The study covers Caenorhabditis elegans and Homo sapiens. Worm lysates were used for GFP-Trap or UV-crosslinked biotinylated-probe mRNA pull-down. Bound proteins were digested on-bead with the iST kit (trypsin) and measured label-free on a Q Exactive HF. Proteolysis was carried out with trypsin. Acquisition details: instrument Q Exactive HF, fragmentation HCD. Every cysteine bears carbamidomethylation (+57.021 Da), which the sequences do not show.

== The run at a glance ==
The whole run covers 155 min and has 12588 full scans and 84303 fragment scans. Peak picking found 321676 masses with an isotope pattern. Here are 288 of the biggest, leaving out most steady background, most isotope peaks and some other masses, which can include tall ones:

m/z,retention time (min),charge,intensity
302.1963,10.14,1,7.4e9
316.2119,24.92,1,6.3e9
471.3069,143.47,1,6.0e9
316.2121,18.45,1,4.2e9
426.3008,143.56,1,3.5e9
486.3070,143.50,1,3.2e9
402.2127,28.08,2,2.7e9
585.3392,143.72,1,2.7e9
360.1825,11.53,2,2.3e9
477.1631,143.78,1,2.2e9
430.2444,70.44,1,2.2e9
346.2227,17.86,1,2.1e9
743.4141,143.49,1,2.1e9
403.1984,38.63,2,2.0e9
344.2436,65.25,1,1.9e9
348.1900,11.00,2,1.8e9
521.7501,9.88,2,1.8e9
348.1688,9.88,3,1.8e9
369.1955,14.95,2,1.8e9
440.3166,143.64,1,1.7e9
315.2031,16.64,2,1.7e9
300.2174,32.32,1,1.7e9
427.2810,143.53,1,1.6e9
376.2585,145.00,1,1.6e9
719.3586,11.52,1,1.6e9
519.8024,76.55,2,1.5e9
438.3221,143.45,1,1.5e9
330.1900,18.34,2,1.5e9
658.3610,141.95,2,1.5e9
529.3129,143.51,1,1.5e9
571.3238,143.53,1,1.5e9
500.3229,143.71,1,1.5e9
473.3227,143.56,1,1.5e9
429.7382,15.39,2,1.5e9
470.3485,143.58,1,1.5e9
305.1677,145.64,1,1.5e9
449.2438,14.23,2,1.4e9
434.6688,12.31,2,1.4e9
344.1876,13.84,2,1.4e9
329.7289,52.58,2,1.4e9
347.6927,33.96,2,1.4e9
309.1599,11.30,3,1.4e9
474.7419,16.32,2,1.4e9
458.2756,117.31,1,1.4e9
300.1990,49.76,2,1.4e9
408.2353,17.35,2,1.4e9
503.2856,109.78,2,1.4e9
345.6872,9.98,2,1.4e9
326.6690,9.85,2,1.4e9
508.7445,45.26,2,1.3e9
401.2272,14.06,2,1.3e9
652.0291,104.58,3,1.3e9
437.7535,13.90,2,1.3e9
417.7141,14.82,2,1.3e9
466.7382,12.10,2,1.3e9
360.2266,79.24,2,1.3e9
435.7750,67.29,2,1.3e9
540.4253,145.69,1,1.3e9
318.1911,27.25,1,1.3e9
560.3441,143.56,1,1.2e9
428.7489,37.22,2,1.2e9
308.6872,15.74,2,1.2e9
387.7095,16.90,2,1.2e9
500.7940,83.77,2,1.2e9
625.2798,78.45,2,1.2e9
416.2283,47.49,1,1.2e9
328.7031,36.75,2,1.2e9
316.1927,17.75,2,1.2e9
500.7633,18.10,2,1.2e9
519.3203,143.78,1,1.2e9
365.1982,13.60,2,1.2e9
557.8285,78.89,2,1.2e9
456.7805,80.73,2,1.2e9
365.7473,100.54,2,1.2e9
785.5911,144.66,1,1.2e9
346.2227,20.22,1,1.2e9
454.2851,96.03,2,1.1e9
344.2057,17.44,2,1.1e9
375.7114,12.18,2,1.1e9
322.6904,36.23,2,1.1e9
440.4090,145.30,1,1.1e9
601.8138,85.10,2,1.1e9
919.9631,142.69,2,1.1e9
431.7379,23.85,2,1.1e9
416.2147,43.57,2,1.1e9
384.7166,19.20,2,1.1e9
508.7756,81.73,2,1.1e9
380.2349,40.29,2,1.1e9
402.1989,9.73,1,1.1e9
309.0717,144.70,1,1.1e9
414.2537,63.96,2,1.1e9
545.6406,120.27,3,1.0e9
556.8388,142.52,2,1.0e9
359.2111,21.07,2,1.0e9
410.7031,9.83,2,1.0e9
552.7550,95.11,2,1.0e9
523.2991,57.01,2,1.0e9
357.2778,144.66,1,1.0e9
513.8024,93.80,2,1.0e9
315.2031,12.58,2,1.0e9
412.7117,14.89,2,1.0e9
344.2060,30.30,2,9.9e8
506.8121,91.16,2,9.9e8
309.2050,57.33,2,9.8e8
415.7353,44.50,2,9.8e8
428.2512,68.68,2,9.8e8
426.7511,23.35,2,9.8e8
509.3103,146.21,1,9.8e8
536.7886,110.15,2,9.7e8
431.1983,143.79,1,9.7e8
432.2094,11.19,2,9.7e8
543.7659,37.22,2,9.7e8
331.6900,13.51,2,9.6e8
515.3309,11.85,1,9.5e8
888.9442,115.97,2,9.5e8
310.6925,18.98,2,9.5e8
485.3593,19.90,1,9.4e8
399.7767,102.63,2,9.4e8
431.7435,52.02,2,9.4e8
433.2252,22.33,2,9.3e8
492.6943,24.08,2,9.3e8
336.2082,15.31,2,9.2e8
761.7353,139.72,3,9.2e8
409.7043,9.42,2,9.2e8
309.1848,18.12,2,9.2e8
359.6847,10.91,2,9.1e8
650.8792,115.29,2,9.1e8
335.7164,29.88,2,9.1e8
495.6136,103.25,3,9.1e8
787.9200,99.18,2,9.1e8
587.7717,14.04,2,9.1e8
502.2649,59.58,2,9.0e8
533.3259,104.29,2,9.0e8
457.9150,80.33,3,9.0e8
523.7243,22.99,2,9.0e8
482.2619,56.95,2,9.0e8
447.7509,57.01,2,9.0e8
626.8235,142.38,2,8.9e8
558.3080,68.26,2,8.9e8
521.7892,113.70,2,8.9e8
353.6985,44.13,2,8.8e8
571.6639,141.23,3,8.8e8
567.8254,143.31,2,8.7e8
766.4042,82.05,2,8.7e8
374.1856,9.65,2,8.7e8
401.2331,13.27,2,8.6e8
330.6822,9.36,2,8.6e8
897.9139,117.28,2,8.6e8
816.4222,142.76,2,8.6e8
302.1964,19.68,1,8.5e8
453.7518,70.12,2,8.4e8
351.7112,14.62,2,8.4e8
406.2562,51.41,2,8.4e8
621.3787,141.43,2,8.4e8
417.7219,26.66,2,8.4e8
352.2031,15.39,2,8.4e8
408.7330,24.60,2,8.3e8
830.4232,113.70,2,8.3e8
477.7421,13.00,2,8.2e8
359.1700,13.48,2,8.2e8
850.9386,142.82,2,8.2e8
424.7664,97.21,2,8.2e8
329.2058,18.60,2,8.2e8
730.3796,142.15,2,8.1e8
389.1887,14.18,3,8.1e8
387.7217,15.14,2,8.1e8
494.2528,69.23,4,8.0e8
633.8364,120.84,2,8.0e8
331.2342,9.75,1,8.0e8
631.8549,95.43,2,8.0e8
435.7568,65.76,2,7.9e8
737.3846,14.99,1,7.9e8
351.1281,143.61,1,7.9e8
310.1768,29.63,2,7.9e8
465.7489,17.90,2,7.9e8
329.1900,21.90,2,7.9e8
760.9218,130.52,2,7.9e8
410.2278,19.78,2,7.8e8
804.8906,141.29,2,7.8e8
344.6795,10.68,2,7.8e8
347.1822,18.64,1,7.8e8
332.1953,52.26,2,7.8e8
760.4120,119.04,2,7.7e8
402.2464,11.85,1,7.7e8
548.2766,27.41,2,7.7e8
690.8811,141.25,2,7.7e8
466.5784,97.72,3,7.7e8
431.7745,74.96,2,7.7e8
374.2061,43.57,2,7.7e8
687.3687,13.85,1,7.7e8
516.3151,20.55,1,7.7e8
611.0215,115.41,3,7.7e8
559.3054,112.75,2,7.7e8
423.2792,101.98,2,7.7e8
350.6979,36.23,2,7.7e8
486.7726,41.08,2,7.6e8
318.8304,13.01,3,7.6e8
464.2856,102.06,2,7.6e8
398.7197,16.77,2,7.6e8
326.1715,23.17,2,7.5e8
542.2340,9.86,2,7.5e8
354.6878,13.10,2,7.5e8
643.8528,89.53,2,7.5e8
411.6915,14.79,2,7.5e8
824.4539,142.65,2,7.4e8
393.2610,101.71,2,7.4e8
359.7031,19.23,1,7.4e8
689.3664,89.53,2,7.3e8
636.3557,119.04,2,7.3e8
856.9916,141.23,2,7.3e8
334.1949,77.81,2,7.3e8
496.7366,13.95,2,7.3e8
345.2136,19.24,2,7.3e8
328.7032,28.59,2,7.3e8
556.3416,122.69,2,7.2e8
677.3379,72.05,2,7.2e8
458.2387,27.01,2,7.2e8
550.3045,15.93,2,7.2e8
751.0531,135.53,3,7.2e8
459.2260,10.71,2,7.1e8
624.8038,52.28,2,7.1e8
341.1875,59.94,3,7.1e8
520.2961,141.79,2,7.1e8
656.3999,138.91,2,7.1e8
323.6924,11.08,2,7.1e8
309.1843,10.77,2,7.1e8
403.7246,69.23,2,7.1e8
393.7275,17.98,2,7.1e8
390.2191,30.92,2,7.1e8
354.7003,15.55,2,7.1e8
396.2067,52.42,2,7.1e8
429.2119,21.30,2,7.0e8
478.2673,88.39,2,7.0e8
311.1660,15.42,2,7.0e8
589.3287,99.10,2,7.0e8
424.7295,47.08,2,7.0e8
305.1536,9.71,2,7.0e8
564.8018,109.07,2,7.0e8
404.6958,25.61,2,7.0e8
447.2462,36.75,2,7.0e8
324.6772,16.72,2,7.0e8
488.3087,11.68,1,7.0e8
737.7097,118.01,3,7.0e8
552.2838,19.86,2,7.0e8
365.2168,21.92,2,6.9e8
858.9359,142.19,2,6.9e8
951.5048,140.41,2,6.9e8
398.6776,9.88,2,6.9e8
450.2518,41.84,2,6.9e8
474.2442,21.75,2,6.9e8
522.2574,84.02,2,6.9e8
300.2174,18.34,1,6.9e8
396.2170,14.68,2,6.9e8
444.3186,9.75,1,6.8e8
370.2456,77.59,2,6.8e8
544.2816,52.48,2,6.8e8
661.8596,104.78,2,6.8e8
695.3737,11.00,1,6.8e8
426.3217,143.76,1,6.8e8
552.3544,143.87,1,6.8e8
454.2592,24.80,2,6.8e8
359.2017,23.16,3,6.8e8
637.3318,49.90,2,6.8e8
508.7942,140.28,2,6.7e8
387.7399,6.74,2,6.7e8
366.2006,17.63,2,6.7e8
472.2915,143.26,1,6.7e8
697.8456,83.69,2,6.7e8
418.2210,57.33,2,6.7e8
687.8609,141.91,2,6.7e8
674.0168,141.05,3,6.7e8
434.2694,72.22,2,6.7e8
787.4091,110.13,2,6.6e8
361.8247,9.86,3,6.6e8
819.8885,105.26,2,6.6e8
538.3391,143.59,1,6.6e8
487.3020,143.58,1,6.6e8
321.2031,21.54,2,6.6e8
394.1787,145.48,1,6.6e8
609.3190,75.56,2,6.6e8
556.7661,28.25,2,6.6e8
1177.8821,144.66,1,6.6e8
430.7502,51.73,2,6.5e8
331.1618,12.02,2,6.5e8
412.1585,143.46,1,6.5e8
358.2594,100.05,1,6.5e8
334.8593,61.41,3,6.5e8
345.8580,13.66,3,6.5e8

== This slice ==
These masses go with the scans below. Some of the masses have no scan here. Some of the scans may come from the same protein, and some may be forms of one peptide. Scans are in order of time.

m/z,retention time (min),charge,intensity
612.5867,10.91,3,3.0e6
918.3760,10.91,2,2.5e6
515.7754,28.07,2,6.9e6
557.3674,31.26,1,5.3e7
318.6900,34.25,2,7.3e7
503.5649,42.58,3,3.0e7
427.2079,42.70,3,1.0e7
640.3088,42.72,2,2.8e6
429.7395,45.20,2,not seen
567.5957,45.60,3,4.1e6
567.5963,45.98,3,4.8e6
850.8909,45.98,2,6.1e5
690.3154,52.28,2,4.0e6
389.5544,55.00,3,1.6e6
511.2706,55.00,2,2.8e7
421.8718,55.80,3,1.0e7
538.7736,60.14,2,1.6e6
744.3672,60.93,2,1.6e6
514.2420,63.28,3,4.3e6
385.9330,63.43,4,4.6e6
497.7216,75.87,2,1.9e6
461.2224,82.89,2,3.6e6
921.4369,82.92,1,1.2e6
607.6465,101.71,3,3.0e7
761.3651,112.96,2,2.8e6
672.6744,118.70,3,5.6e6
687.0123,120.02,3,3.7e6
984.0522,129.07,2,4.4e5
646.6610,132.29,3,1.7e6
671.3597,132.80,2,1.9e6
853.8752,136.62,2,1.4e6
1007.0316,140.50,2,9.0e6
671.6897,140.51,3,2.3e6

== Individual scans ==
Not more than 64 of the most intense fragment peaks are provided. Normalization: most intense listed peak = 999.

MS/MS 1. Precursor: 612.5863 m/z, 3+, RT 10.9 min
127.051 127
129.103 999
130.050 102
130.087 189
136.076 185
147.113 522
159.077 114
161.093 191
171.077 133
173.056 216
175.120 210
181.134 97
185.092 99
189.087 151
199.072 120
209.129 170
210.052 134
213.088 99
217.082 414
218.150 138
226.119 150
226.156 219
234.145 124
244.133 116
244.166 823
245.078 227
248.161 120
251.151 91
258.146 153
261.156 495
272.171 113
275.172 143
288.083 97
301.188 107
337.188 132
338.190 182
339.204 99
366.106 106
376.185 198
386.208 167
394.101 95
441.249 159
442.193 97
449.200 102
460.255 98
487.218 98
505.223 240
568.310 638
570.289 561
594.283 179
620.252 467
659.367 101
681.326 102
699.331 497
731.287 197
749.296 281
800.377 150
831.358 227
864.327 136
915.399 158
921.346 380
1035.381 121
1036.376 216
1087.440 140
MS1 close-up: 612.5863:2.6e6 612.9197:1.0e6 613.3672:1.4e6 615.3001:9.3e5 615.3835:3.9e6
Suggested sequence: KPGGTEETDGDEDEDNK, confident, 99%
Marked peaks:
| m/z | ion |
|---|---|
| 129.103 | y1-18 |
| 130.087 | y1-17 |
| 147.113 | y1 |
| 159.077 | int(GT) |
| 173.056 | int(DG) |
| 189.087 | int(TD-28) |
| 199.072 | int(TD-18) |
| 209.129 | b2-17 |
| 217.082 | int(TD) |
| 226.156 | b2 |
| 244.133 | y2-17 |
| 245.078 | int(DE) |
| 261.156 | y2 |
| 288.083 | int(DGD) |
| 376.185 | y3 |
| 441.249 | b5 |
| 442.193 | int(PGGTE) |
| 449.200 | b9-18^2 |
| 487.218 | y4-18 |
| 505.223 | y4 |
| 570.289 | b6 |
| 620.252 | y5 |
| 681.326 | b7-18 |
| 699.331 | b7 |
| 731.287 | y6-18 |
| 749.296 | y6 |
| 800.377 | b8 |
| 864.327 | y7 |
| 915.399 | b9 |
| 921.346 | y8 |
| 1036.376 | y9 |
| 1087.440 | b11 |

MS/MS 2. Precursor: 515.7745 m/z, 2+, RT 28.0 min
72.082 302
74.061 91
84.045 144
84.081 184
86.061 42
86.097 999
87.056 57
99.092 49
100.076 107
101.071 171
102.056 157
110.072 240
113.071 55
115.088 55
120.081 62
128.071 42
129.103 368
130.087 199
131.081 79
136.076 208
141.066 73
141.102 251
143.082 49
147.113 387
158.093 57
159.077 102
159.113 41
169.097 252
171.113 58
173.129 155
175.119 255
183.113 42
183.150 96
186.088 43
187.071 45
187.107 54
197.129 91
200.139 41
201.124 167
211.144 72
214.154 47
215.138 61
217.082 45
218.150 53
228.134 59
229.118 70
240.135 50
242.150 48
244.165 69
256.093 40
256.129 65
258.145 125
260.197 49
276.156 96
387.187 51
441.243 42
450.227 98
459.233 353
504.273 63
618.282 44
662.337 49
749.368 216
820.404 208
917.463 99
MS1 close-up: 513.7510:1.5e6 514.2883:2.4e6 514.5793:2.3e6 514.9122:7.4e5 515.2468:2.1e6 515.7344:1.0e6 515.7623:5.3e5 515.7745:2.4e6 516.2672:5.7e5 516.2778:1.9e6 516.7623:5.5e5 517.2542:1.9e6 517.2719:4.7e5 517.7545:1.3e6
Suggested sequence: IPASGTVEEK, confident, 99%
Marked peaks:
| m/z | ion |
|---|---|
| 72.082 | immonium V |
| 74.061 | immonium T |
| 84.045 | immonium E-18 |
| 84.081 | immonium K-17 |
| 86.097 | immonium L/I |
| 102.056 | immonium E |
| 129.103 | y1-18 |
| 130.087 | y1-17 |
| 131.081 | int(AS-28) |
| 141.066 | int(AS-18) |
| 141.102 | int(PA-28) |
| 147.113 | y1 |
| 159.077 | int(AS) |
| 169.097 | int(PA) |
| 173.129 | int(TV-28) |
| 183.113 | int(TV-18) |
| 183.150 | a2 |
| 201.124 | int(TV) |
| 211.144 | b2 |
| 229.118 | int(VE) |
| 256.129 | int(PAS) |
| 258.145 | y2-18 |
| 276.156 | y2 |
| 387.187 | y3-18 |
| 450.227 | y9-18^2 |
| 459.233 | y9^2 |
| 662.337 | y6 |
| 749.368 | y7 |
| 820.404 | y8 |
| 917.463 | y9 |

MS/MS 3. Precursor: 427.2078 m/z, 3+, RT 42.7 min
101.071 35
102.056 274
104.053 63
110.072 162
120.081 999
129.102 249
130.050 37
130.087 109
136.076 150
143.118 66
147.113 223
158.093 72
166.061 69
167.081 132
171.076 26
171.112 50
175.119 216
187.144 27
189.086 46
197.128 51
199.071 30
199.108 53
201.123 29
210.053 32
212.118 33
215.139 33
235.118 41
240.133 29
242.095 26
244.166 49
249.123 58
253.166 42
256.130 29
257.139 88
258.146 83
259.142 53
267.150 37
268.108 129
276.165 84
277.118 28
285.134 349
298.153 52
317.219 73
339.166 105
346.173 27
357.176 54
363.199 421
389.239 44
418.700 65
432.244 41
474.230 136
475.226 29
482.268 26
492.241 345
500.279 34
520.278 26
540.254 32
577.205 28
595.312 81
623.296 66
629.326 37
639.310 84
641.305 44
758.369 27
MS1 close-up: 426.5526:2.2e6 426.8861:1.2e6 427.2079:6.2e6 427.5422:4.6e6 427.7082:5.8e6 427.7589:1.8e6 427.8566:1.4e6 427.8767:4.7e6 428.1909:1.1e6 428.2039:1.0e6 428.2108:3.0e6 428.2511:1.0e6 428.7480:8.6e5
Suggested sequence: FHPTGTFESTR, confident, 99%
Marked peaks:
| m/z | ion |
|---|---|
| 102.056 | immonium E |
| 110.072 | immonium H |
| 120.081 | immonium F |
| 158.093 | y1-17 |
| 171.076 | int(ST-18) |
| 171.112 | int(PT-28) |
| 175.119 | y1 |
| 189.086 | int(ST) |
| 199.108 | int(PT) |
| 235.118 | int(HP) |
| 249.123 | int(TF) |
| 256.130 | int(PTG) |
| 257.139 | a2 |
| 259.142 | y2-17 |
| 276.165 | y2 |
| 277.118 | int(FE) |
| 285.134 | b2 |
| 346.173 | y3-17 |
| 357.176 | int(PTGT) |
| 363.199 | y3 |
| 474.230 | y4-18 |
| 492.241 | y4 |
| 540.254 | b5 |
| 623.296 | b6-18 |
| 639.310 | y5 |
| 641.305 | b6 |
Probable co-eluting peptide: LRETEEMLEK (3+), giving y1 147.113, y3 389.239, b4 500.279, y4 520.278, b5 629.326, b6 758.369

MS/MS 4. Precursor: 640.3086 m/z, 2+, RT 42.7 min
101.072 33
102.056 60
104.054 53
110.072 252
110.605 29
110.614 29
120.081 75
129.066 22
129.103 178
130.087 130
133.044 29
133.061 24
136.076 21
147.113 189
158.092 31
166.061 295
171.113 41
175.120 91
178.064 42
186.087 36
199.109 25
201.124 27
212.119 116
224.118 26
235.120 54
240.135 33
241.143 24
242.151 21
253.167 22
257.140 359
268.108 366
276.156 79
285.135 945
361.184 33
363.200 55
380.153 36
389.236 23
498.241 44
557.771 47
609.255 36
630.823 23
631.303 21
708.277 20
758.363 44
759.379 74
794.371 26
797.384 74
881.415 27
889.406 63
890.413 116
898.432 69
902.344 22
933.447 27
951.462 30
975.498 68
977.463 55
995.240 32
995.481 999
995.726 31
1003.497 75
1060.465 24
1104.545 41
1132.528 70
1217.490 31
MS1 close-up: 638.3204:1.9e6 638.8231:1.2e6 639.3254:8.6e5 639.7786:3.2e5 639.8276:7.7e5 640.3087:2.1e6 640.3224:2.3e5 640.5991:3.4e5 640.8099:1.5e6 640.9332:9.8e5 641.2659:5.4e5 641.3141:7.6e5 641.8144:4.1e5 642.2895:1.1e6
The same neutral mass as scan 3, at another charge and at about the same time. The peaks in common include scan 3's b2, y1 and y3.
Suggested sequence: FHPTGTFESTR, confident, 99%
Marked peaks:
| m/z | ion |
|---|---|
| 102.056 | immonium E |
| 110.072 | immonium H |
| 120.081 | immonium F |
| 158.092 | y1-17 |
| 171.113 | int(PT-28) |
| 175.120 | y1 |
| 199.109 | int(PT) |
| 235.120 | int(HP) |
| 257.140 | a2 |
| 285.135 | b2 |
| 363.200 | y3 |
| 498.241 | y9^2 |
| 557.771 | y10-18^2 |
| 631.303 | parent-18^2 |
| 797.384 | y7 |
| 881.415 | y8-17 |
| 898.432 | y8 |
| 977.463 | y9-18 |
| 995.481 | y9 |
| 1132.528 | y10 |

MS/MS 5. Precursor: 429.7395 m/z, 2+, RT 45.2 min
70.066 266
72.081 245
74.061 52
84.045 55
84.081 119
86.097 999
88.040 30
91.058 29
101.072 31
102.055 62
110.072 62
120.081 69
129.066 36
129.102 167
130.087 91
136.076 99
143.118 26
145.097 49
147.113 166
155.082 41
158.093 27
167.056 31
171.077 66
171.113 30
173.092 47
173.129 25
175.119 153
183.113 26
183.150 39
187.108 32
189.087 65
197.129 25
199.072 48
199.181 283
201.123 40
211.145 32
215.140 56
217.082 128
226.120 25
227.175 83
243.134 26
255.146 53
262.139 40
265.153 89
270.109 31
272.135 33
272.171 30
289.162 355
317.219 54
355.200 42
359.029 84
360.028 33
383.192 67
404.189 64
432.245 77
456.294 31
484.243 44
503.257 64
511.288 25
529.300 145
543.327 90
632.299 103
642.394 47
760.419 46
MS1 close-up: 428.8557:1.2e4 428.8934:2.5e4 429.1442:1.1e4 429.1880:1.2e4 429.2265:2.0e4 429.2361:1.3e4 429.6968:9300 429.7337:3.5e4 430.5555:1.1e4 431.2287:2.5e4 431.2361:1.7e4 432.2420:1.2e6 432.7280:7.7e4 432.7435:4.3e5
Suggested sequence: TDVSALPR, confident, 98%
Marked peaks:
| m/z | ion |
|---|---|
| 70.066 | immonium P |
| 72.081 | immonium V |
| 74.061 | a1 |
| 86.097 | immonium L/I |
| 88.040 | immonium D |
| 158.093 | y1-17 |
| 175.119 | y1 |
| 189.087 | a2 |
| 199.072 | b2-18 |
| 217.082 | b2 |
| 255.146 | y2-17 |
| 272.171 | y2 |
| 456.294 | y4 |
| 543.327 | y5 |
| 642.394 | y6 |

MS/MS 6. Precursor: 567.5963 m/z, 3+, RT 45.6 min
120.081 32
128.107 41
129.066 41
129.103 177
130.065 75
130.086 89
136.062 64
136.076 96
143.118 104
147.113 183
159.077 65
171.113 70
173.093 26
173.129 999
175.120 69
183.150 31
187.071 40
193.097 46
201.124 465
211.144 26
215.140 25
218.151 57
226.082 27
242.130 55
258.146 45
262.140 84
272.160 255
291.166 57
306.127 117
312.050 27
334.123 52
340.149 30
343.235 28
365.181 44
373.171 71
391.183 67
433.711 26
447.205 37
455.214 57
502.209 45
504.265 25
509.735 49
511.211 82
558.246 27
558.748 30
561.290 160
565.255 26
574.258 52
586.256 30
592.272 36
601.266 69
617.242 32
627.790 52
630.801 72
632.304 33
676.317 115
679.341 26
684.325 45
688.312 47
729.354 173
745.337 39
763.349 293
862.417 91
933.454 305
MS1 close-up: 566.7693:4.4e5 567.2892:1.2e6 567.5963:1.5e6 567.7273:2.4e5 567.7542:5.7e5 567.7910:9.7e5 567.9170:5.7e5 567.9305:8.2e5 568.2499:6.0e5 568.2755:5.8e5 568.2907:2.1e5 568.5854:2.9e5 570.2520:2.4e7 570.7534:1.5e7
Suggested sequence: M[+15.9949]WIATSEHPGDQNAK, confident, 99%
Marked peaks:
| m/z | ion |
|---|---|
| 129.103 | y1-18 |
| 130.086 | y1-17 |
| 147.113 | y1 |
| 201.124 | y2-17 |
| 218.151 | y2 |
| 306.127 | a2 |
| 334.123 | b2 |
| 365.181 | y7^2 |
| 433.711 | y8^2 |
| 447.205 | b3 |
| 558.246 | y5-17 |
| 592.272 | y11^2 |
| 627.790 | y12^2 |
| 632.304 | y6 |
| 684.325 | y13^2 |
| 688.312 | b6-18 |
| 729.354 | y7 |

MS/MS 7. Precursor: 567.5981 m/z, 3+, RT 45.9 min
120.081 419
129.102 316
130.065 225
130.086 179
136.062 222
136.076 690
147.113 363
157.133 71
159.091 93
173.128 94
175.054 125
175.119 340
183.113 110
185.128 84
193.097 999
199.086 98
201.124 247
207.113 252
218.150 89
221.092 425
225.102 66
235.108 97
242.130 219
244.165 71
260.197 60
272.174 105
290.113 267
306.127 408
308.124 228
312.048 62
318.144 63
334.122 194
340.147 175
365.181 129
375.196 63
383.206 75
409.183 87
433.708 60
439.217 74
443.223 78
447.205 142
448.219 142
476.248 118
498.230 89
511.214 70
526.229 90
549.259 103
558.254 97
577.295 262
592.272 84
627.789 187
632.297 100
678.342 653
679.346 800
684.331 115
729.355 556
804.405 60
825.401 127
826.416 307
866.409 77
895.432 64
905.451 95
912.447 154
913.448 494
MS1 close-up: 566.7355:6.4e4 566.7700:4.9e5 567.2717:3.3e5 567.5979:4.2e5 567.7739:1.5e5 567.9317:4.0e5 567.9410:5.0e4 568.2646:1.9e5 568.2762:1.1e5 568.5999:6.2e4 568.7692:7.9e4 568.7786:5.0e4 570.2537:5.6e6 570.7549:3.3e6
Same precursor as scan 6 and at about the same time. Shared peaks include that scan's y2, y6, y7, y7^2, y8^2, y11^2, y12^2 and y13^2.
Suggested sequence: M[+15.9949]WIATSEHPGDQNAK, confident, 99%
Marked peaks:
| m/z | ion |
|---|---|
| 129.102 | y1-18 |
| 130.086 | y1-17 |
| 147.113 | y1 |
| 159.091 | immonium W |
| 201.124 | y2-17 |
| 218.150 | y2 |
| 306.127 | a2 |
| 334.122 | b2 |
| 365.181 | y7^2 |
| 383.206 | b3-64 |
| 433.708 | y8^2 |
| 443.223 | y4-17 |
| 447.205 | b3 |
| 498.230 | y9^2 |
| 558.254 | y5-17 |
| 592.272 | y11^2 |
| 627.789 | y12^2 |
| 632.297 | y6 |
| 684.331 | y13^2 |
| 729.355 | y7 |
| 866.409 | y8 |
Probable co-eluting peptide: GYSFTTTAER (2+), giving y1 175.119, b2 221.092, b3 308.124, y3 375.196, y4 476.248, y5 577.295, y6 678.342, y8 912.447

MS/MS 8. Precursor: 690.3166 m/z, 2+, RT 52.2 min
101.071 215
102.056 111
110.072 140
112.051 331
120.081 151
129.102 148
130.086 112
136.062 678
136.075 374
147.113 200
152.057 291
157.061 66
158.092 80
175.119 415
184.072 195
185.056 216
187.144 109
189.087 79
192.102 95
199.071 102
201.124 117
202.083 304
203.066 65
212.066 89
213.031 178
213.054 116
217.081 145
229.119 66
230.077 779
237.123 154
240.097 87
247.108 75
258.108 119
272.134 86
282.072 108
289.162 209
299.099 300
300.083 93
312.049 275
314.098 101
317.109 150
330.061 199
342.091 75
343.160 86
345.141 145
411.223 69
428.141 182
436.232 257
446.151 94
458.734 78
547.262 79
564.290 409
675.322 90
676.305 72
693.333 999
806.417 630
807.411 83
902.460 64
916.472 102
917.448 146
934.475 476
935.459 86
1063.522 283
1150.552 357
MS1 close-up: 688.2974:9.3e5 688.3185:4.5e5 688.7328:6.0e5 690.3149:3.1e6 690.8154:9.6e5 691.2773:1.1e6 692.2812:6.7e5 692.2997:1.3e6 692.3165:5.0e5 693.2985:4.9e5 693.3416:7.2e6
Suggested sequence: NDSEQIEQFNR, confident, 99%
Marked peaks:
| m/z | ion |
|---|---|
| 101.071 | immonium Q |
| 102.056 | immonium E |
| 120.081 | immonium F |
| 158.092 | y1-17 |
| 175.119 | y1 |
| 185.056 | int(DS-18) |
| 189.087 | int(SE-28) |
| 199.071 | int(SE-18) |
| 202.083 | a2 |
| 203.066 | int(DS) |
| 212.066 | b2-18 |
| 217.081 | int(SE) |
| 230.077 | b2 |
| 240.097 | int(EQ-18) |
| 258.108 | int(EQ) |
| 272.134 | y2-17 |
| 289.162 | y2 |
| 299.099 | b3-18 |
| 300.083 | b3-17 |
| 317.109 | b3 |
| 345.141 | int(SEQ) |
| 428.141 | b4-18 |
| 436.232 | y3 |
| 446.151 | b4 |
| 458.734 | y7-18^2 |
| 547.262 | y4-17 |
| 564.290 | y4 |
| 675.322 | y5-18 |
| 676.305 | y5-17 |
| 693.333 | y5 |
| 806.417 | y6 |
| 916.472 | y7-18 |
| 917.448 | y7-17 |
| 934.475 | y7 |
| 1063.522 | y8 |
| 1150.552 | y9 |

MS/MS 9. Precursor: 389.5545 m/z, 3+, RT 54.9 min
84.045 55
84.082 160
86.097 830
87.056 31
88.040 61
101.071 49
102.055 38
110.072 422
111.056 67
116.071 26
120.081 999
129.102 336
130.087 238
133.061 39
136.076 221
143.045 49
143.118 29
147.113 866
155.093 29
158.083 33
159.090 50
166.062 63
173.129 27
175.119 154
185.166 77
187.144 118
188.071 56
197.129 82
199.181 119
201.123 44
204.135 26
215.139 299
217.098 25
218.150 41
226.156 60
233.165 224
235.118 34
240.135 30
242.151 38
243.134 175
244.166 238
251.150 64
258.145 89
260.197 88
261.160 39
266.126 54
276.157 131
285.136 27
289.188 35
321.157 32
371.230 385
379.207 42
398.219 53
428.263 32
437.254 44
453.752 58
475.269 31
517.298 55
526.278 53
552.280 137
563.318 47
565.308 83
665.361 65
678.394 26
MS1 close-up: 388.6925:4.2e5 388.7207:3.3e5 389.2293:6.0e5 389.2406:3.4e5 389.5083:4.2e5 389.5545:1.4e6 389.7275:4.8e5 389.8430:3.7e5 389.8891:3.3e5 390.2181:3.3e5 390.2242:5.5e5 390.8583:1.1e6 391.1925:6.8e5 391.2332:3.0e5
Suggested sequence: FIHQLFHPK, confident, 98%
Marked peaks:
| m/z | ion |
|---|---|
| 84.045 | immonium Q-17 |
| 84.082 | immonium K-17 |
| 86.097 | immonium L/I |
| 101.071 | immonium Q |
| 110.072 | immonium H |
| 120.081 | immonium F |
| 129.102 | y1-18 |
| 130.087 | y1-17 |
| 147.113 | y1 |
| 226.156 | y2-18 |
| 233.165 | a2 |
| 235.118 | int(HP) |
| 242.151 | int(QL) |
| 244.166 | y2 |
| 251.150 | int(IH) |
| 261.160 | b2 |
| 266.126 | int(HQ) |
| 285.136 | int(FH) |
| 379.207 | int(IHQ) |
| 398.219 | b3 |
| 453.752 | y7^2 |
| 526.278 | b4 |

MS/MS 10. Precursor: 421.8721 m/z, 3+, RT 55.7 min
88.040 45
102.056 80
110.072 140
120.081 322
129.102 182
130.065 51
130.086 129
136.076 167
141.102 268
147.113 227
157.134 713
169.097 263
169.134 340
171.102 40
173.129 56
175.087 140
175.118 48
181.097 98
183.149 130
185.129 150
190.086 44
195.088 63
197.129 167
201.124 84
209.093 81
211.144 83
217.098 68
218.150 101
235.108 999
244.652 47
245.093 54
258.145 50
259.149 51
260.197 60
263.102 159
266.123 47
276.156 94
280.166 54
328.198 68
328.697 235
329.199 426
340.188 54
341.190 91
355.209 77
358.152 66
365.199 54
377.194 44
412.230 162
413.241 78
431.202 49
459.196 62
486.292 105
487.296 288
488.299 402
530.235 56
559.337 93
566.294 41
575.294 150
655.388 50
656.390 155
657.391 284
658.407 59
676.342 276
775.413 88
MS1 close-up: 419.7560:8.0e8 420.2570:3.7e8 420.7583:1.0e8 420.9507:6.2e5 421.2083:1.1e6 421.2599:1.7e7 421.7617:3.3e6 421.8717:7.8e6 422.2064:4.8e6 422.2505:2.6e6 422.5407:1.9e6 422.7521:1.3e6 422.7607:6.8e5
Suggested sequence: DFEPVTYGHAK, confident, 99%
Marked peaks:
| m/z | ion |
|---|---|
| 88.040 | a1 |
| 102.056 | immonium E |
| 110.072 | immonium H |
| 120.081 | immonium F |
| 129.102 | y1-18 |
| 130.086 | y1-17 |
| 136.076 | immonium Y |
| 147.113 | y1 |
| 201.124 | y2-17 |
| 218.150 | y2 |
| 235.108 | a2 |
| 245.093 | b2-18 |
| 263.102 | b2 |
| 266.123 | int(GHA) |
| 355.209 | y3 |
| 358.152 | int(YGH) |
| 412.230 | y4 |
| 459.196 | int(TYGH) |
| 575.294 | y5 |
| 676.342 | y6 |
| 775.413 | y7 |

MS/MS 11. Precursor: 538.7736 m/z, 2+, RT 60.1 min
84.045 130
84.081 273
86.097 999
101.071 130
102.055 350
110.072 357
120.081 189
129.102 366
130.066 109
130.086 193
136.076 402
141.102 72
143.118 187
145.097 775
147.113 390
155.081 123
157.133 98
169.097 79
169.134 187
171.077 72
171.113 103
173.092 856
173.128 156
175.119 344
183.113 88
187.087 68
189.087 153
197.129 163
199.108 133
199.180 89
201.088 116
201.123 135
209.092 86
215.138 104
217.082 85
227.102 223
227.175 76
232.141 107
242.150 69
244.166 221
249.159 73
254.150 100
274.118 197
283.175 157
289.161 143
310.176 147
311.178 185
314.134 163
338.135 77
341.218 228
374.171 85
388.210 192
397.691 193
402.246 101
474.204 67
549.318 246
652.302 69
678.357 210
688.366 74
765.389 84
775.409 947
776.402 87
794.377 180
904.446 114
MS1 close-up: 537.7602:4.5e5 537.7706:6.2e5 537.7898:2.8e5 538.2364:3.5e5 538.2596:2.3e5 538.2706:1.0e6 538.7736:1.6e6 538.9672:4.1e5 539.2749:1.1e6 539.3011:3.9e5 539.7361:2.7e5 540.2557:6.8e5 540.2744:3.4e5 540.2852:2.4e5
Suggested sequence: TAEPEFINR, confident, 99%
Marked peaks:
| m/z | ion |
|---|---|
| 84.045 | immonium E-18 |
| 86.097 | immonium L/I |
| 102.055 | immonium E |
| 120.081 | immonium F |
| 145.097 | a2 |
| 155.081 | b2-18 |
| 173.092 | b2 |
| 175.119 | y1 |
| 199.108 | int(EP-28) |
| 201.088 | int(AE) |
| 209.092 | int(EP-18) |
| 227.102 | int(EP) |
| 289.161 | y2 |
| 374.171 | int(PEF) |
| 388.210 | y6^2 |
| 402.246 | y3 |
| 549.318 | y4 |
| 678.357 | y5 |
| 775.409 | y6 |
| 904.446 | y7 |

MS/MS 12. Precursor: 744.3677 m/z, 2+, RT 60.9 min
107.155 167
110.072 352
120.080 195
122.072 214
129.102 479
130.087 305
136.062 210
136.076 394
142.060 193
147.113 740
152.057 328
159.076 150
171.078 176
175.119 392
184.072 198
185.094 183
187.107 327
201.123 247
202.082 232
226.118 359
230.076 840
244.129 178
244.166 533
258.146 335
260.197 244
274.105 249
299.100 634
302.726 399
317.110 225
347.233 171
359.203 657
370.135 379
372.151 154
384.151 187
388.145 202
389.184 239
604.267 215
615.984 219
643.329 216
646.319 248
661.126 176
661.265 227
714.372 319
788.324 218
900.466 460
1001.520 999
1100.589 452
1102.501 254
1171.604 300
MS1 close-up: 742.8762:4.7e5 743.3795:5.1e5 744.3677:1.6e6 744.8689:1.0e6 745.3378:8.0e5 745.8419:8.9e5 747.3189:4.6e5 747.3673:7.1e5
Suggested sequence: NDSAVTSVAFHPSR, confident, 99%
Marked peaks:
| m/z | ion |
|---|---|
| 110.072 | immonium H |
| 120.080 | immonium F |
| 159.076 | int(SA) |
| 175.119 | y1 |
| 185.094 | int(PS) |
| 187.107 | int(SV) |
| 201.123 | int(VT) |
| 202.082 | a2 |
| 230.076 | b2 |
| 258.146 | int(SAV) |
| 274.105 | int(DSA) |
| 299.100 | b3-18 |
| 317.110 | b3 |
| 359.203 | y3 |
| 370.135 | b4-18 |
| 388.145 | b4 |
| 643.329 | y5 |
| 714.372 | y6 |
| 900.466 | y8 |
| 1001.520 | y9 |
| 1100.589 | y10 |
| 1171.604 | y11 |

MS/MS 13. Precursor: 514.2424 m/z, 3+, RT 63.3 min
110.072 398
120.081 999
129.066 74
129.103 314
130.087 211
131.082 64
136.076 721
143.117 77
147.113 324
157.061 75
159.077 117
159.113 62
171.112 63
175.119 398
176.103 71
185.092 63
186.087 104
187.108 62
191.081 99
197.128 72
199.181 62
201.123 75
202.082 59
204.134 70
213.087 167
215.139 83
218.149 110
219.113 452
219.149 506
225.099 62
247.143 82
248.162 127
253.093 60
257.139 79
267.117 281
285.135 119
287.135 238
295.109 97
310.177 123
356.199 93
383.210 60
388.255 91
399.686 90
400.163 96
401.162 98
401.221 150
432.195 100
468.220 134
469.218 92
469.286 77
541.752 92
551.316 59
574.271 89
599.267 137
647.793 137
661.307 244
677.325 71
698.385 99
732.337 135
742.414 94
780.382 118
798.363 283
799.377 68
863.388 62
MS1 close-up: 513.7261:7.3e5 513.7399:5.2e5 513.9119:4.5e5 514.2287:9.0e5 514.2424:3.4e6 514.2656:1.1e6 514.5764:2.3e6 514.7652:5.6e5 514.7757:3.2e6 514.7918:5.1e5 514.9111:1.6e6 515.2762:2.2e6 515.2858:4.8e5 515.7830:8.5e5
Suggested sequence: VFPDFHHSHFDR, confident, 99%
Marked peaks:
| m/z | ion |
|---|---|
| 110.072 | immonium H |
| 120.081 | immonium F |
| 175.119 | y1 |
| 185.092 | int(PD-28) |
| 213.087 | int(PD) |
| 219.113 | y3^2 |
| 219.149 | a2 |
| 225.099 | int(HS) |
| 247.143 | b2 |
| 257.139 | int(FH-28) |
| 285.135 | int(FH) |
| 399.686 | y6^2 |
| 400.163 | int(DFH) |
| 432.195 | y10^3 |
| 468.220 | y7^2 |
| 541.752 | y8^2 |
| 574.271 | y4 |
| 599.267 | y9^2 |
| 647.793 | y10^2 |
| 661.307 | y5 |
| 798.363 | y6 |

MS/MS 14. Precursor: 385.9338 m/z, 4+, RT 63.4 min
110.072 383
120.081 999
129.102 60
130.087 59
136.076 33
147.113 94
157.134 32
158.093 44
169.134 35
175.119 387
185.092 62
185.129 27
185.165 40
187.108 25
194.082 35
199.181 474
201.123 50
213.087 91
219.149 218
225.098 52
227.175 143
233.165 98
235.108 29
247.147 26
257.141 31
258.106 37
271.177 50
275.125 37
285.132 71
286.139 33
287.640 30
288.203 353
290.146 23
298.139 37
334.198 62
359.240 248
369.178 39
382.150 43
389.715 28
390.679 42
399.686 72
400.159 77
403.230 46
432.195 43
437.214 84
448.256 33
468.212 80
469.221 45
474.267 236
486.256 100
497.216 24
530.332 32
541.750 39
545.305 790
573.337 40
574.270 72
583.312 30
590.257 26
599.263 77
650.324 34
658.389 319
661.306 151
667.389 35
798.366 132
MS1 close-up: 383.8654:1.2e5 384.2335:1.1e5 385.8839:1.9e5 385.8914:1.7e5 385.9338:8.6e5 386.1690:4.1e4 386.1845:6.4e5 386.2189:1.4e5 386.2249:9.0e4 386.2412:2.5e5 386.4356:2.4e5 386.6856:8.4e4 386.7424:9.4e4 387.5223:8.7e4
Same neutral mass as scan 13, at another charge and at about the same time. Shared peaks include that scan's y4, y5, y6, y6^2, y7^2, y8^2, y9^2 and y10^3.
Suggested sequence: VFPDFHHSHFDR, confident, 99%
Marked peaks:
| m/z | ion |
|---|---|
| 110.072 | immonium H |
| 120.081 | immonium F |
| 158.093 | y1-17 |
| 175.119 | y1 |
| 185.092 | int(PD-28) |
| 213.087 | int(PD) |
| 219.149 | a2 |
| 225.098 | int(HS) |
| 247.147 | b2 |
| 257.141 | int(FH-28) |
| 275.125 | int(HH) |
| 285.132 | int(FH) |
| 287.640 | y4^2 |
| 290.146 | y2 |
| 390.679 | y6-18^2 |
| 399.686 | y6^2 |
| 400.159 | int(DFH) |
| 432.195 | y10^3 |
| 437.214 | y3 |
| 468.212 | y7^2 |
| 497.216 | int(PDFH) |
| 541.750 | y8^2 |
| 574.270 | y4 |
| 590.257 | y9-18^2 |
| 599.263 | y9^2 |
| 661.306 | y5 |
| 798.366 | y6 |

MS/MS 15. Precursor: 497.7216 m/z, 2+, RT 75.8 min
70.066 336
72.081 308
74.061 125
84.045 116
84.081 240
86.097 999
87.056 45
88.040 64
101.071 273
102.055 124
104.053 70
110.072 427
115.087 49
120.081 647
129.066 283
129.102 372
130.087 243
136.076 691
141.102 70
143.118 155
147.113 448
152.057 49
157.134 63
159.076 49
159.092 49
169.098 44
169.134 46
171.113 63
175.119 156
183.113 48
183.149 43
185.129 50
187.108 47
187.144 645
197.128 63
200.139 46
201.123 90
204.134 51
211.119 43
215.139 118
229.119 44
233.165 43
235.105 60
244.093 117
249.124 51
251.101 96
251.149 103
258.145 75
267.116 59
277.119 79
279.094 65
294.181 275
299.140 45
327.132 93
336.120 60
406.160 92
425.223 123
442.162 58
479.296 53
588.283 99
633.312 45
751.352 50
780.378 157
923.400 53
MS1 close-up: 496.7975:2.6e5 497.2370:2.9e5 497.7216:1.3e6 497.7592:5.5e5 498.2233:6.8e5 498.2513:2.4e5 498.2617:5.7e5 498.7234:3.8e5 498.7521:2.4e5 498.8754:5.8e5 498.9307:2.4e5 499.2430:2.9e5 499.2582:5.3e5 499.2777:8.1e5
Suggested sequence: AGDYYMFK, confident, 99%
Marked peaks:
| m/z | ion |
|---|---|
| 84.081 | immonium K-17 |
| 88.040 | immonium D |
| 101.071 | a2 |
| 104.053 | immonium M |
| 120.081 | immonium F |
| 129.066 | b2 |
| 129.102 | y1-18 |
| 130.087 | y1-17 |
| 136.076 | immonium Y |
| 147.113 | y1 |
| 244.093 | b3 |
| 294.181 | y2 |
| 336.120 | int(GDY) |
| 425.223 | y3 |
| 442.162 | int(DYY) |
| 588.283 | y4 |
| 751.352 | y5 |
| 923.400 | y7 |

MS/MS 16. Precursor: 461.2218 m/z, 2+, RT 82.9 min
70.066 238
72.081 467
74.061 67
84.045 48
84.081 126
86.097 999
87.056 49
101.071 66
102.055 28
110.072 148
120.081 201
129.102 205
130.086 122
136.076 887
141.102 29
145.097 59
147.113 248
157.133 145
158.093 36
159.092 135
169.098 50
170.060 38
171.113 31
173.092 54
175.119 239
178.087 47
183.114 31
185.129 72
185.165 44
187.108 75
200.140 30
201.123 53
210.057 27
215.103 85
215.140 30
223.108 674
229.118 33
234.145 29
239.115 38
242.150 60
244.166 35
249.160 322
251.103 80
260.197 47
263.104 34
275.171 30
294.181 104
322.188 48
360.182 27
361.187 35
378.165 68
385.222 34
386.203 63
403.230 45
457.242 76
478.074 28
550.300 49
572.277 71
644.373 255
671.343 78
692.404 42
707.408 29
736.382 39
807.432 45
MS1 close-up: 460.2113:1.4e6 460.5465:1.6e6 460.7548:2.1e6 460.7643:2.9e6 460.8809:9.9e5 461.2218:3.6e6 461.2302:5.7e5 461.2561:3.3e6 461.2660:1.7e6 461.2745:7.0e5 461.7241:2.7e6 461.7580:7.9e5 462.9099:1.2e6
Suggested sequence: SYVDYFK, confident, 98%
Marked peaks:
| m/z | ion |
|---|---|
| 72.081 | immonium V |
| 84.081 | immonium K-17 |
| 120.081 | immonium F |
| 129.102 | y1-18 |
| 130.086 | y1-17 |
| 136.076 | immonium Y |
| 147.113 | y1 |
| 223.108 | a2 |
| 251.103 | b2 |
| 294.181 | y2 |
| 378.165 | int(YVD) |
| 457.242 | y3 |
| 572.277 | y4 |
| 671.343 | y5 |

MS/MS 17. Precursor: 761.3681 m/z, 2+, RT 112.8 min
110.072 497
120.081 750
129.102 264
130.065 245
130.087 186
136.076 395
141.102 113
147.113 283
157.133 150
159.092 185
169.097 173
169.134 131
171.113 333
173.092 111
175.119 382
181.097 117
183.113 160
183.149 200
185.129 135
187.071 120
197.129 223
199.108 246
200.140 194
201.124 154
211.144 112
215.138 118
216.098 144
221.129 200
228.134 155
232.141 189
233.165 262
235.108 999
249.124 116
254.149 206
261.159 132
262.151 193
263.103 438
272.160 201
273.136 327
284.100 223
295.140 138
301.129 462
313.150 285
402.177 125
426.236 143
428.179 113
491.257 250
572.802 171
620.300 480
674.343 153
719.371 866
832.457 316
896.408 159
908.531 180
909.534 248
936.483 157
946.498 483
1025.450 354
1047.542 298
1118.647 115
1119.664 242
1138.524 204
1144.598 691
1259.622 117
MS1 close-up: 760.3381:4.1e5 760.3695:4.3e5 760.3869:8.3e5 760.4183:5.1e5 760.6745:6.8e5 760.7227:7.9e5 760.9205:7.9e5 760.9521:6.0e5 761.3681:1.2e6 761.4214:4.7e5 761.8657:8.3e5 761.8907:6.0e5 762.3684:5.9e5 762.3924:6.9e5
Suggested sequence: DFDPTNIVEQTSR, confident, 99%
Marked peaks:
| m/z | ion |
|---|---|
| 120.081 | immonium F |
| 175.119 | y1 |
| 235.108 | a2 |
| 262.151 | y2 |
| 263.103 | b2 |
| 295.140 | int(PTN-18) |
| 313.150 | int(PTN) |
| 426.236 | int(PTNI) |
| 428.179 | int(DPTN) |
| 491.257 | y4 |
| 572.802 | y10^2 |
| 620.300 | y5 |
| 719.371 | y6 |
| 832.457 | y7 |
| 946.498 | y8 |
| 1047.542 | y9 |
| 1144.598 | y10 |
| 1259.622 | y11 |

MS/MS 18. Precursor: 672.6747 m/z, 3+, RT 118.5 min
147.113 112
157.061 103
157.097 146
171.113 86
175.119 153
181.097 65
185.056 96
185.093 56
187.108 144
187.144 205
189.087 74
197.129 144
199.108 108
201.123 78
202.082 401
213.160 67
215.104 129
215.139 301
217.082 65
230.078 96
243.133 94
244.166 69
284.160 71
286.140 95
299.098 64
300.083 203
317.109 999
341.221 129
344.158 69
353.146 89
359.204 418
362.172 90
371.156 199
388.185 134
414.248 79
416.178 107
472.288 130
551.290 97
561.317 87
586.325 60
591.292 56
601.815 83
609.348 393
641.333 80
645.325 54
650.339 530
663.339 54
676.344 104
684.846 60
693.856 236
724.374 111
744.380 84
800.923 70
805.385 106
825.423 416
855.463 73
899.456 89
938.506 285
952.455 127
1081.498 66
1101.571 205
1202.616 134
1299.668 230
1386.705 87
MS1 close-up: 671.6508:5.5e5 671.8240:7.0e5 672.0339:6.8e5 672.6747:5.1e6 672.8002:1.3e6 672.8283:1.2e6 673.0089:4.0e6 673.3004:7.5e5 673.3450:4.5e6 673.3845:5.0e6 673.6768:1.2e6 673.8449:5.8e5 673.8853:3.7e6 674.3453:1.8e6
Suggested sequence: SNDVLTSPTYITDHLPSR, confident, 99%
Marked peaks:
| m/z | ion |
|---|---|
| 157.097 | int(SP-28) |
| 171.113 | int(PT-28) |
| 175.119 | y1 |
| 181.097 | int(PT-18) |
| 185.056 | b2-17 |
| 185.093 | int(SP) |
| 187.108 | int(DV-28) |
| 187.144 | int(LT-28) |
| 189.087 | int(TS) |
| 197.129 | int(LT-18) |
| 199.108 | int(PT) |
| 202.082 | b2 |
| 213.160 | int(VL) |
| 215.104 | int(DV) |
| 215.139 | int(LT) |
| 217.082 | int(TD) |
| 230.078 | int(ND) |
| 286.140 | int(TSP) |
| 299.098 | b3-18 |
| 300.083 | b3-17 |
| 317.109 | b3 |
| 344.158 | int(PTY-18) |
| 359.204 | y3 |
| 362.172 | int(PTY) |
| 388.185 | a4 |
| 416.178 | b4 |
| 472.288 | y4 |
| 551.290 | y9^2 |
| 601.815 | y10^2 |
| 609.348 | y5 |
| 641.333 | y11-18^2 |
| 650.339 | y11^2 |
| 684.846 | y12-18^2 |
| 693.856 | y12^2 |
| 724.374 | y6 |
| 744.380 | y13^2 |
| 800.923 | y14^2 |
| 825.423 | y7 |
| 899.456 | y16-17^2 |
| 938.506 | y8 |
| 1101.571 | y9 |
| 1202.616 | y10 |
| 1299.668 | y11 |
| 1386.705 | y12 |

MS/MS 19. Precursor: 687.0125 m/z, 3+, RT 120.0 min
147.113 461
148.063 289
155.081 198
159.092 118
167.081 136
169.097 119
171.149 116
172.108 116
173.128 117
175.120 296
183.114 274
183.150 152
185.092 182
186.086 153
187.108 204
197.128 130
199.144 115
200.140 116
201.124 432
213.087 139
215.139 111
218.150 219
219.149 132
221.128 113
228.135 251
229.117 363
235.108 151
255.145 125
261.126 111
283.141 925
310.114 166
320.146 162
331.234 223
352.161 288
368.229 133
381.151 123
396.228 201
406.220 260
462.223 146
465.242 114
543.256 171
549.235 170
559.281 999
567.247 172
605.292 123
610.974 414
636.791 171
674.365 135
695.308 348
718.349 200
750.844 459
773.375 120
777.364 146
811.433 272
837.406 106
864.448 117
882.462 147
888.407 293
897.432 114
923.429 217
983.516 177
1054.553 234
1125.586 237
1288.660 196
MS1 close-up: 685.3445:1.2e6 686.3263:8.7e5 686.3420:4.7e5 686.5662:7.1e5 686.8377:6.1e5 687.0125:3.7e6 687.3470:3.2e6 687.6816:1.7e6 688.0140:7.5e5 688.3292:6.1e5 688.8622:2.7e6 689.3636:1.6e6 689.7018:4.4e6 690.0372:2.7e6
Suggested sequence: LDPGQIM[+15.9949]YAATAHDLDLAK, confident, 99%
Marked peaks:
| m/z | ion |
|---|---|
| 147.113 | y1 |
| 200.140 | y2-18 |
| 201.124 | a2 |
| 218.150 | y2 |
| 229.117 | b2 |
| 283.141 | int(PGQ) |
| 331.234 | y3 |
| 406.220 | y7^2 |
| 543.256 | int(PGQIM[+15.9949]) |
| 610.974 | y17^3 |
| 718.349 | y13^2 |
| 750.844 | b14^2 |
| 811.433 | y7 |
| 882.462 | y8 |
| 983.516 | y9 |
| 1054.553 | y10 |
| 1125.586 | y11 |
| 1288.660 | y12 |

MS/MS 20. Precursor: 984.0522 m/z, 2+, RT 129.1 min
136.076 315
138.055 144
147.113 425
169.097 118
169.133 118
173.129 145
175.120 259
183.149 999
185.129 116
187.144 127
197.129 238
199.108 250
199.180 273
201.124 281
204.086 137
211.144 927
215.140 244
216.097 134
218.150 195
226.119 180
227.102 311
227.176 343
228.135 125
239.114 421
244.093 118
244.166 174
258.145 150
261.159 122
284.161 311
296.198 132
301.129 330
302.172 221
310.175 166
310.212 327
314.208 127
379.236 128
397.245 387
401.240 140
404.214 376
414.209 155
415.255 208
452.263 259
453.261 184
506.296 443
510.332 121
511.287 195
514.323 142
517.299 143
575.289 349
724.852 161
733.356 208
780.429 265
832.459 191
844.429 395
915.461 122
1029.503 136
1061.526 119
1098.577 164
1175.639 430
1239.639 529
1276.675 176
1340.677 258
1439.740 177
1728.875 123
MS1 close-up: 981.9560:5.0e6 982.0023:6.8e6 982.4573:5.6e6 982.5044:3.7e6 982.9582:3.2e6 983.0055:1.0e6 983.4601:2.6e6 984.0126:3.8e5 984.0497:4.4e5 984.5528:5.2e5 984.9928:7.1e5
Suggested sequence: LISTLVTPLNAPATPSM[+15.9949]PK, confident, 99%
Marked peaks:
| m/z | ion |
|---|---|
| 147.113 | y1 |
| 199.180 | a2 |
| 227.176 | b2 |
| 244.166 | y2 |
| 284.161 | int(IST-18) |
| 296.198 | b3-18 |
| 302.172 | int(IST) |
| 314.208 | b3 |
| 397.245 | b4-18 |
| 401.240 | int(STLV) |
| 415.255 | b4 |
| 510.332 | b5-18 |
| 511.287 | y5-64 |
| 575.289 | y5 |
| 780.429 | y8-64 |
| 844.429 | y8 |
| 915.461 | y9 |
| 1029.503 | y10 |
| 1175.639 | y12-64 |
| 1239.639 | y12 |
| 1340.677 | y13 |

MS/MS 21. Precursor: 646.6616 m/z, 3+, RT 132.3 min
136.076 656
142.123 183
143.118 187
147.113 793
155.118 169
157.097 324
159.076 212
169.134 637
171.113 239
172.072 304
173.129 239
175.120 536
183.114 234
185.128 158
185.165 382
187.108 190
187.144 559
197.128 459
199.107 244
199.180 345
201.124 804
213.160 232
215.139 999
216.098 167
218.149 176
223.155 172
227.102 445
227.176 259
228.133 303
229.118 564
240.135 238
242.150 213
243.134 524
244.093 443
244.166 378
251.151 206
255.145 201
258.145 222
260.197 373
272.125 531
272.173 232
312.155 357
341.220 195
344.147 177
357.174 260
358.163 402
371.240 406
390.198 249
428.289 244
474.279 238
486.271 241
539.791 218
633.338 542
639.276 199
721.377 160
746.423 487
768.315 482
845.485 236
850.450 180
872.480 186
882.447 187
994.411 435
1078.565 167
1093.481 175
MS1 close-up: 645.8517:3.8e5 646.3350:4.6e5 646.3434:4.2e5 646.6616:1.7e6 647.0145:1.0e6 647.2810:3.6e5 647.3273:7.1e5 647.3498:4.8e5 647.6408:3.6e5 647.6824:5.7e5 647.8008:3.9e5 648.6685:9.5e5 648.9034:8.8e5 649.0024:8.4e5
Suggested sequence: HIDGTDEPEVVIFDVPR, confident, 99%
Marked peaks:
| m/z | ion |
|---|---|
| 175.120 | y1 |
| 223.155 | a2 |
| 251.151 | b2 |
| 255.145 | y2-17 |
| 272.173 | y2 |
| 312.155 | int(DVP) |
| 371.240 | y3 |
| 486.271 | y4 |
| 633.338 | y5 |
| 639.276 | b6 |
| 746.423 | y6 |
| 768.315 | b7 |
| 845.485 | y7 |
| 994.411 | b9 |
| 1093.481 | b10 |

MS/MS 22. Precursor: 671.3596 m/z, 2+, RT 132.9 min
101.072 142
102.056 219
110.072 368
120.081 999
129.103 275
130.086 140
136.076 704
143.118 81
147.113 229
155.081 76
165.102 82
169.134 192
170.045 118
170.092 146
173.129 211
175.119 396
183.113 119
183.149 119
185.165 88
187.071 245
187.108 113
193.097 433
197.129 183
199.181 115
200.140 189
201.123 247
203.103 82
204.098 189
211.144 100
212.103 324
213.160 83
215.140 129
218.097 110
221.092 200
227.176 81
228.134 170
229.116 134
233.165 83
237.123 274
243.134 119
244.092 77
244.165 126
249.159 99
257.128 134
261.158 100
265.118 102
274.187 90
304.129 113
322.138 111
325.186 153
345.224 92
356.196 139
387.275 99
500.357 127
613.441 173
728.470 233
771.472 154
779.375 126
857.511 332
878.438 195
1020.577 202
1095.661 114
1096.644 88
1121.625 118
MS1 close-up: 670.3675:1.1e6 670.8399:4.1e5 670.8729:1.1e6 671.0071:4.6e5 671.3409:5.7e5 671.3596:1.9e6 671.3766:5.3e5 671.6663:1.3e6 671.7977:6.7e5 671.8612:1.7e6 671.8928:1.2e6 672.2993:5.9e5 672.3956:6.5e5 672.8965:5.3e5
Suggested sequence: GYTYEDILIVR, confident, 99%
Marked peaks:
| m/z | ion |
|---|---|
| 102.056 | immonium E |
| 136.076 | immonium Y |
| 175.119 | y1 |
| 193.097 | a2 |
| 221.092 | b2 |
| 274.187 | y2 |
| 304.129 | b3-18 |
| 322.138 | b3 |
| 387.275 | y3 |
| 500.357 | y4 |
| 613.441 | y5 |
| 728.470 | y6 |
| 857.511 | y7 |
| 1020.577 | y8 |
| 1121.625 | y9 |

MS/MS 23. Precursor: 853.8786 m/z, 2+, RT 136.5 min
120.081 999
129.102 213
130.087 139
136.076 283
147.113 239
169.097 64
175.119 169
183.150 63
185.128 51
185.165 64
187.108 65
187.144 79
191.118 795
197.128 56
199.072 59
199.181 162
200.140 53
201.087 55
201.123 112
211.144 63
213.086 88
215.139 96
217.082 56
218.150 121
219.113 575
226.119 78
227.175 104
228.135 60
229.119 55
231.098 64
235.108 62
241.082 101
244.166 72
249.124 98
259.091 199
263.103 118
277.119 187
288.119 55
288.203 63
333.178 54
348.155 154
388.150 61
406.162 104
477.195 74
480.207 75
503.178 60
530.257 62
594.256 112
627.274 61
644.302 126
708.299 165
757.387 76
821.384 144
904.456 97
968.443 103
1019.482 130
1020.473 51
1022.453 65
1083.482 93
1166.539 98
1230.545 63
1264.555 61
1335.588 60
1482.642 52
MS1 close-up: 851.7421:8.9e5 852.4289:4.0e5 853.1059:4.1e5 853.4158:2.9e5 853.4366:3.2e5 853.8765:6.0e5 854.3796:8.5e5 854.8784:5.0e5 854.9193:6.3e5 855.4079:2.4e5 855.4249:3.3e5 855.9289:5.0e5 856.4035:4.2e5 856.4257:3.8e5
Suggested sequence: AFEEFDFLNNM[+15.9949]DAK, fairly confident, 90%
Marked peaks:
| m/z | ion |
|---|---|
| 120.081 | immonium F |
| 129.102 | y1-18 |
| 130.087 | y1-17 |
| 147.113 | y1 |
| 191.118 | a2 |
| 200.140 | y2-18 |
| 201.123 | y2-17 |
| 218.150 | y2 |
| 219.113 | b2 |
| 228.135 | int(LN) |
| 231.098 | int(EE-28) |
| 235.108 | int(FD-28) |
| 241.082 | int(EE-18) |
| 249.124 | int(FE-28) |
| 259.091 | int(EE) |
| 263.103 | int(FD) |
| 277.119 | int(FE) |
| 333.178 | y3 |
| 348.155 | b3 |
| 388.150 | int(FEE-18) |
| 406.162 | int(FEE) |
| 477.195 | b4 |
| 480.207 | y4 |
| 530.257 | y5-64 |
| 594.256 | y5 |
| 644.302 | y6-64 |
| 708.299 | y6 |
| 757.387 | y7-64 |
| 821.384 | y7 |
| 904.456 | y8-64 |
| 968.443 | y8 |
| 1019.482 | y9-64 |
| 1083.482 | y9 |
| 1230.545 | y10 |

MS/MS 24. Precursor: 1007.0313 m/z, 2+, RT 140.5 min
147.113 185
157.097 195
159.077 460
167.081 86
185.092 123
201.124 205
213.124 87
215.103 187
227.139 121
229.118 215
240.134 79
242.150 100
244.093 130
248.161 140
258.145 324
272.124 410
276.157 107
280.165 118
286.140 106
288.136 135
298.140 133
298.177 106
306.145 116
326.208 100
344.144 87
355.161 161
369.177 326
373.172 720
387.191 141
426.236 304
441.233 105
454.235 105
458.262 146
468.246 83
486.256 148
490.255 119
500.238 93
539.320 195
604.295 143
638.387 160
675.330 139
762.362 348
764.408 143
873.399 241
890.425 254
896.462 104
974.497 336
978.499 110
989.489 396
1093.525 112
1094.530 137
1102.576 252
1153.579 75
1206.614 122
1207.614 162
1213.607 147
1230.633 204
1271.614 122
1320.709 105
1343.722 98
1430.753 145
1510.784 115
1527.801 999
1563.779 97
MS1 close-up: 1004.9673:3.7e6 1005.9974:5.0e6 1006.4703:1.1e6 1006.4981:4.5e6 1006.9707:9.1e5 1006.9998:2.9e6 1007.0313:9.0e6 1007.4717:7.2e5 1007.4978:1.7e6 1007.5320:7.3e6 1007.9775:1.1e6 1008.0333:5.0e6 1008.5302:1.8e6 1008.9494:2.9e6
Suggested sequence: SAVDLPSLQLVQSANDVEK, confident, 99%
Marked peaks:
| m/z | ion |
|---|---|
| 147.113 | y1 |
| 157.097 | int(PS-28) |
| 159.077 | b2 |
| 167.081 | int(PS-18) |
| 185.092 | int(PS) |
| 201.124 | int(SL) |
| 215.103 | int(VD) |
| 229.118 | int(DL) |
| 240.134 | b3-18 |
| 242.150 | int(LQ) |
| 258.145 | b3 |
| 276.157 | y2 |
| 280.165 | int(LPS-18) |
| 286.140 | int(AVD) |
| 298.177 | int(LPS) |
| 344.144 | int(DVE) |
| 355.161 | b4-18 |
| 373.172 | b4 |
| 426.236 | int(PSLQ) |
| 458.262 | a5 |
| 468.246 | b5-18 |
| 486.256 | b5 |
| 490.255 | y4 |
| 539.320 | int(PSLQL) |
| 604.295 | y5 |
| 638.387 | int(PSLQLV) |
| 675.330 | y6 |
| 762.362 | y7 |
| 764.408 | y14^2 |
| 873.399 | y8-17 |
| 890.425 | y8 |
| 989.489 | y9 |
| 1102.576 | y10 |
| 1213.607 | y11-17 |
| 1230.633 | y11 |
| 1320.709 | b13-18 |
| 1343.722 | y12 |
| 1430.753 | y13 |
| 1510.784 | y14-17 |
| 1527.801 | y14 |

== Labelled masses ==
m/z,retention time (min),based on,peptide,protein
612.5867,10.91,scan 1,KPGGTEETDGDEDEDNK,pezo-1
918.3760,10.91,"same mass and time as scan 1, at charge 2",KPGGTEETDGDEDEDNK,pezo-1
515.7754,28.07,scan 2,IPASGTVEEK,morc-1
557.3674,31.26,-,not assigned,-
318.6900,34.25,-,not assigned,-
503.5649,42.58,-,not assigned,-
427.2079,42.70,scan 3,FHPTGTFESTR,pezo-1
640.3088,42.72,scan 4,FHPTGTFESTR,pezo-1
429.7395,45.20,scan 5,TDVSALPR,C39H7.4
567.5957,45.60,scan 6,M[+15.9949]WIATSEHPGDQNAK,pezo-1
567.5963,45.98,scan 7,M[+15.9949]WIATSEHPGDQNAK,pezo-1
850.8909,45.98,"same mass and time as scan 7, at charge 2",M[+15.9949]WIATSEHPGDQNAK,pezo-1
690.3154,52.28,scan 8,NDSEQIEQFNR,Cation efflux protein cytoplasmic domain-containing protein (Q5ZR77)
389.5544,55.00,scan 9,FIHQLFHPK,pezo-1
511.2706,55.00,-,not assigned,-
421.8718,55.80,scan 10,DFEPVTYGHAK,pezo-1
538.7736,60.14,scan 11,TAEPEFINR,Cation efflux protein cytoplasmic domain-containing protein (Q5ZR77)
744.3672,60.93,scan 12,NDSAVTSVAFHPSR,cash-1
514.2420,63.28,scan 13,VFPDFHHSHFDR,pezo-1
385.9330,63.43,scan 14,VFPDFHHSHFDR,pezo-1
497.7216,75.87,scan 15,AGDYYMFK,pezo-1
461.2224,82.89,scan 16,SYVDYFK,pezo-1
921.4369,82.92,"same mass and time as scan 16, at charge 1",SYVDYFK,pezo-1
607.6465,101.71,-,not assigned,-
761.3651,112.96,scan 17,DFDPTNIVEQTSR,morc-1
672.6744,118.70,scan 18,SNDVLTSPTYITDHLPSR,C39H7.4
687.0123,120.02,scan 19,LDPGQIM[+15.9949]YAATAHDLDLAK,pezo-1
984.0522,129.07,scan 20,LISTLVTPLNAPATPSM[+15.9949]PK,3-hydroxyacyl-CoA dehydrogenase NAD binding domain-containing protein (Q19660)
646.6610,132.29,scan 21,HIDGTDEPEVVIFDVPR,Cation efflux protein cytoplasmic domain-containing protein (Q5ZR77)
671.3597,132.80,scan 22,GYTYEDILIVR,pezo-1
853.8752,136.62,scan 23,AFEEFDFLNNM[+15.9949]DAK,cash-1
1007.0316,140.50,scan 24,SAVDLPSLQLVQSANDVEK,pezo-1
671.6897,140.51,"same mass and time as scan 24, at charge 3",SAVDLPSLQLVQSANDVEK,pezo-1

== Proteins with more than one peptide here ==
- Scans 1, 3, 4, 6, 7, 9, 10, 13, 14, 15, 16, 19, 22 and 24: 11 peptides of Piezo-type mechanosensitive ion channel component 1 (pezo-1, A0A061ACU2). These scans cover residues 111-121, 972-983, 1157-1163, 1388-1398, 1400-1407, 1436-1454, 1483-1499, 1566-1584, 1816-1824, 2145-2155 and 2304-2318 of its 2442 residues.
- Scans 2 and 17: 2 peptides of ATPase morc-1 (morc-1, Q23243). These scans cover residues 774-786 and 823-832 of its 845 residues.
- Scans 5 and 18: 2 peptides of MARVEL domain-containing protein (C39H7.4, Q18550). These scans cover residues 47-64 and 105-112 of its 391 residues.
- Scans 8, 11 and 21: 3 peptides of Cation efflux protein cytoplasmic domain-containing protein (CELE_R02F11.3, Q5ZR77). These scans cover residues 97-107, 144-160 and 398-406 of its 489 residues.
- Scans 12 and 23: 2 peptides of Striatin N-terminal domain-containing protein (cash-1, A0A486WY88). These scans cover residues 216-229 and 648-661 of its 681 residues.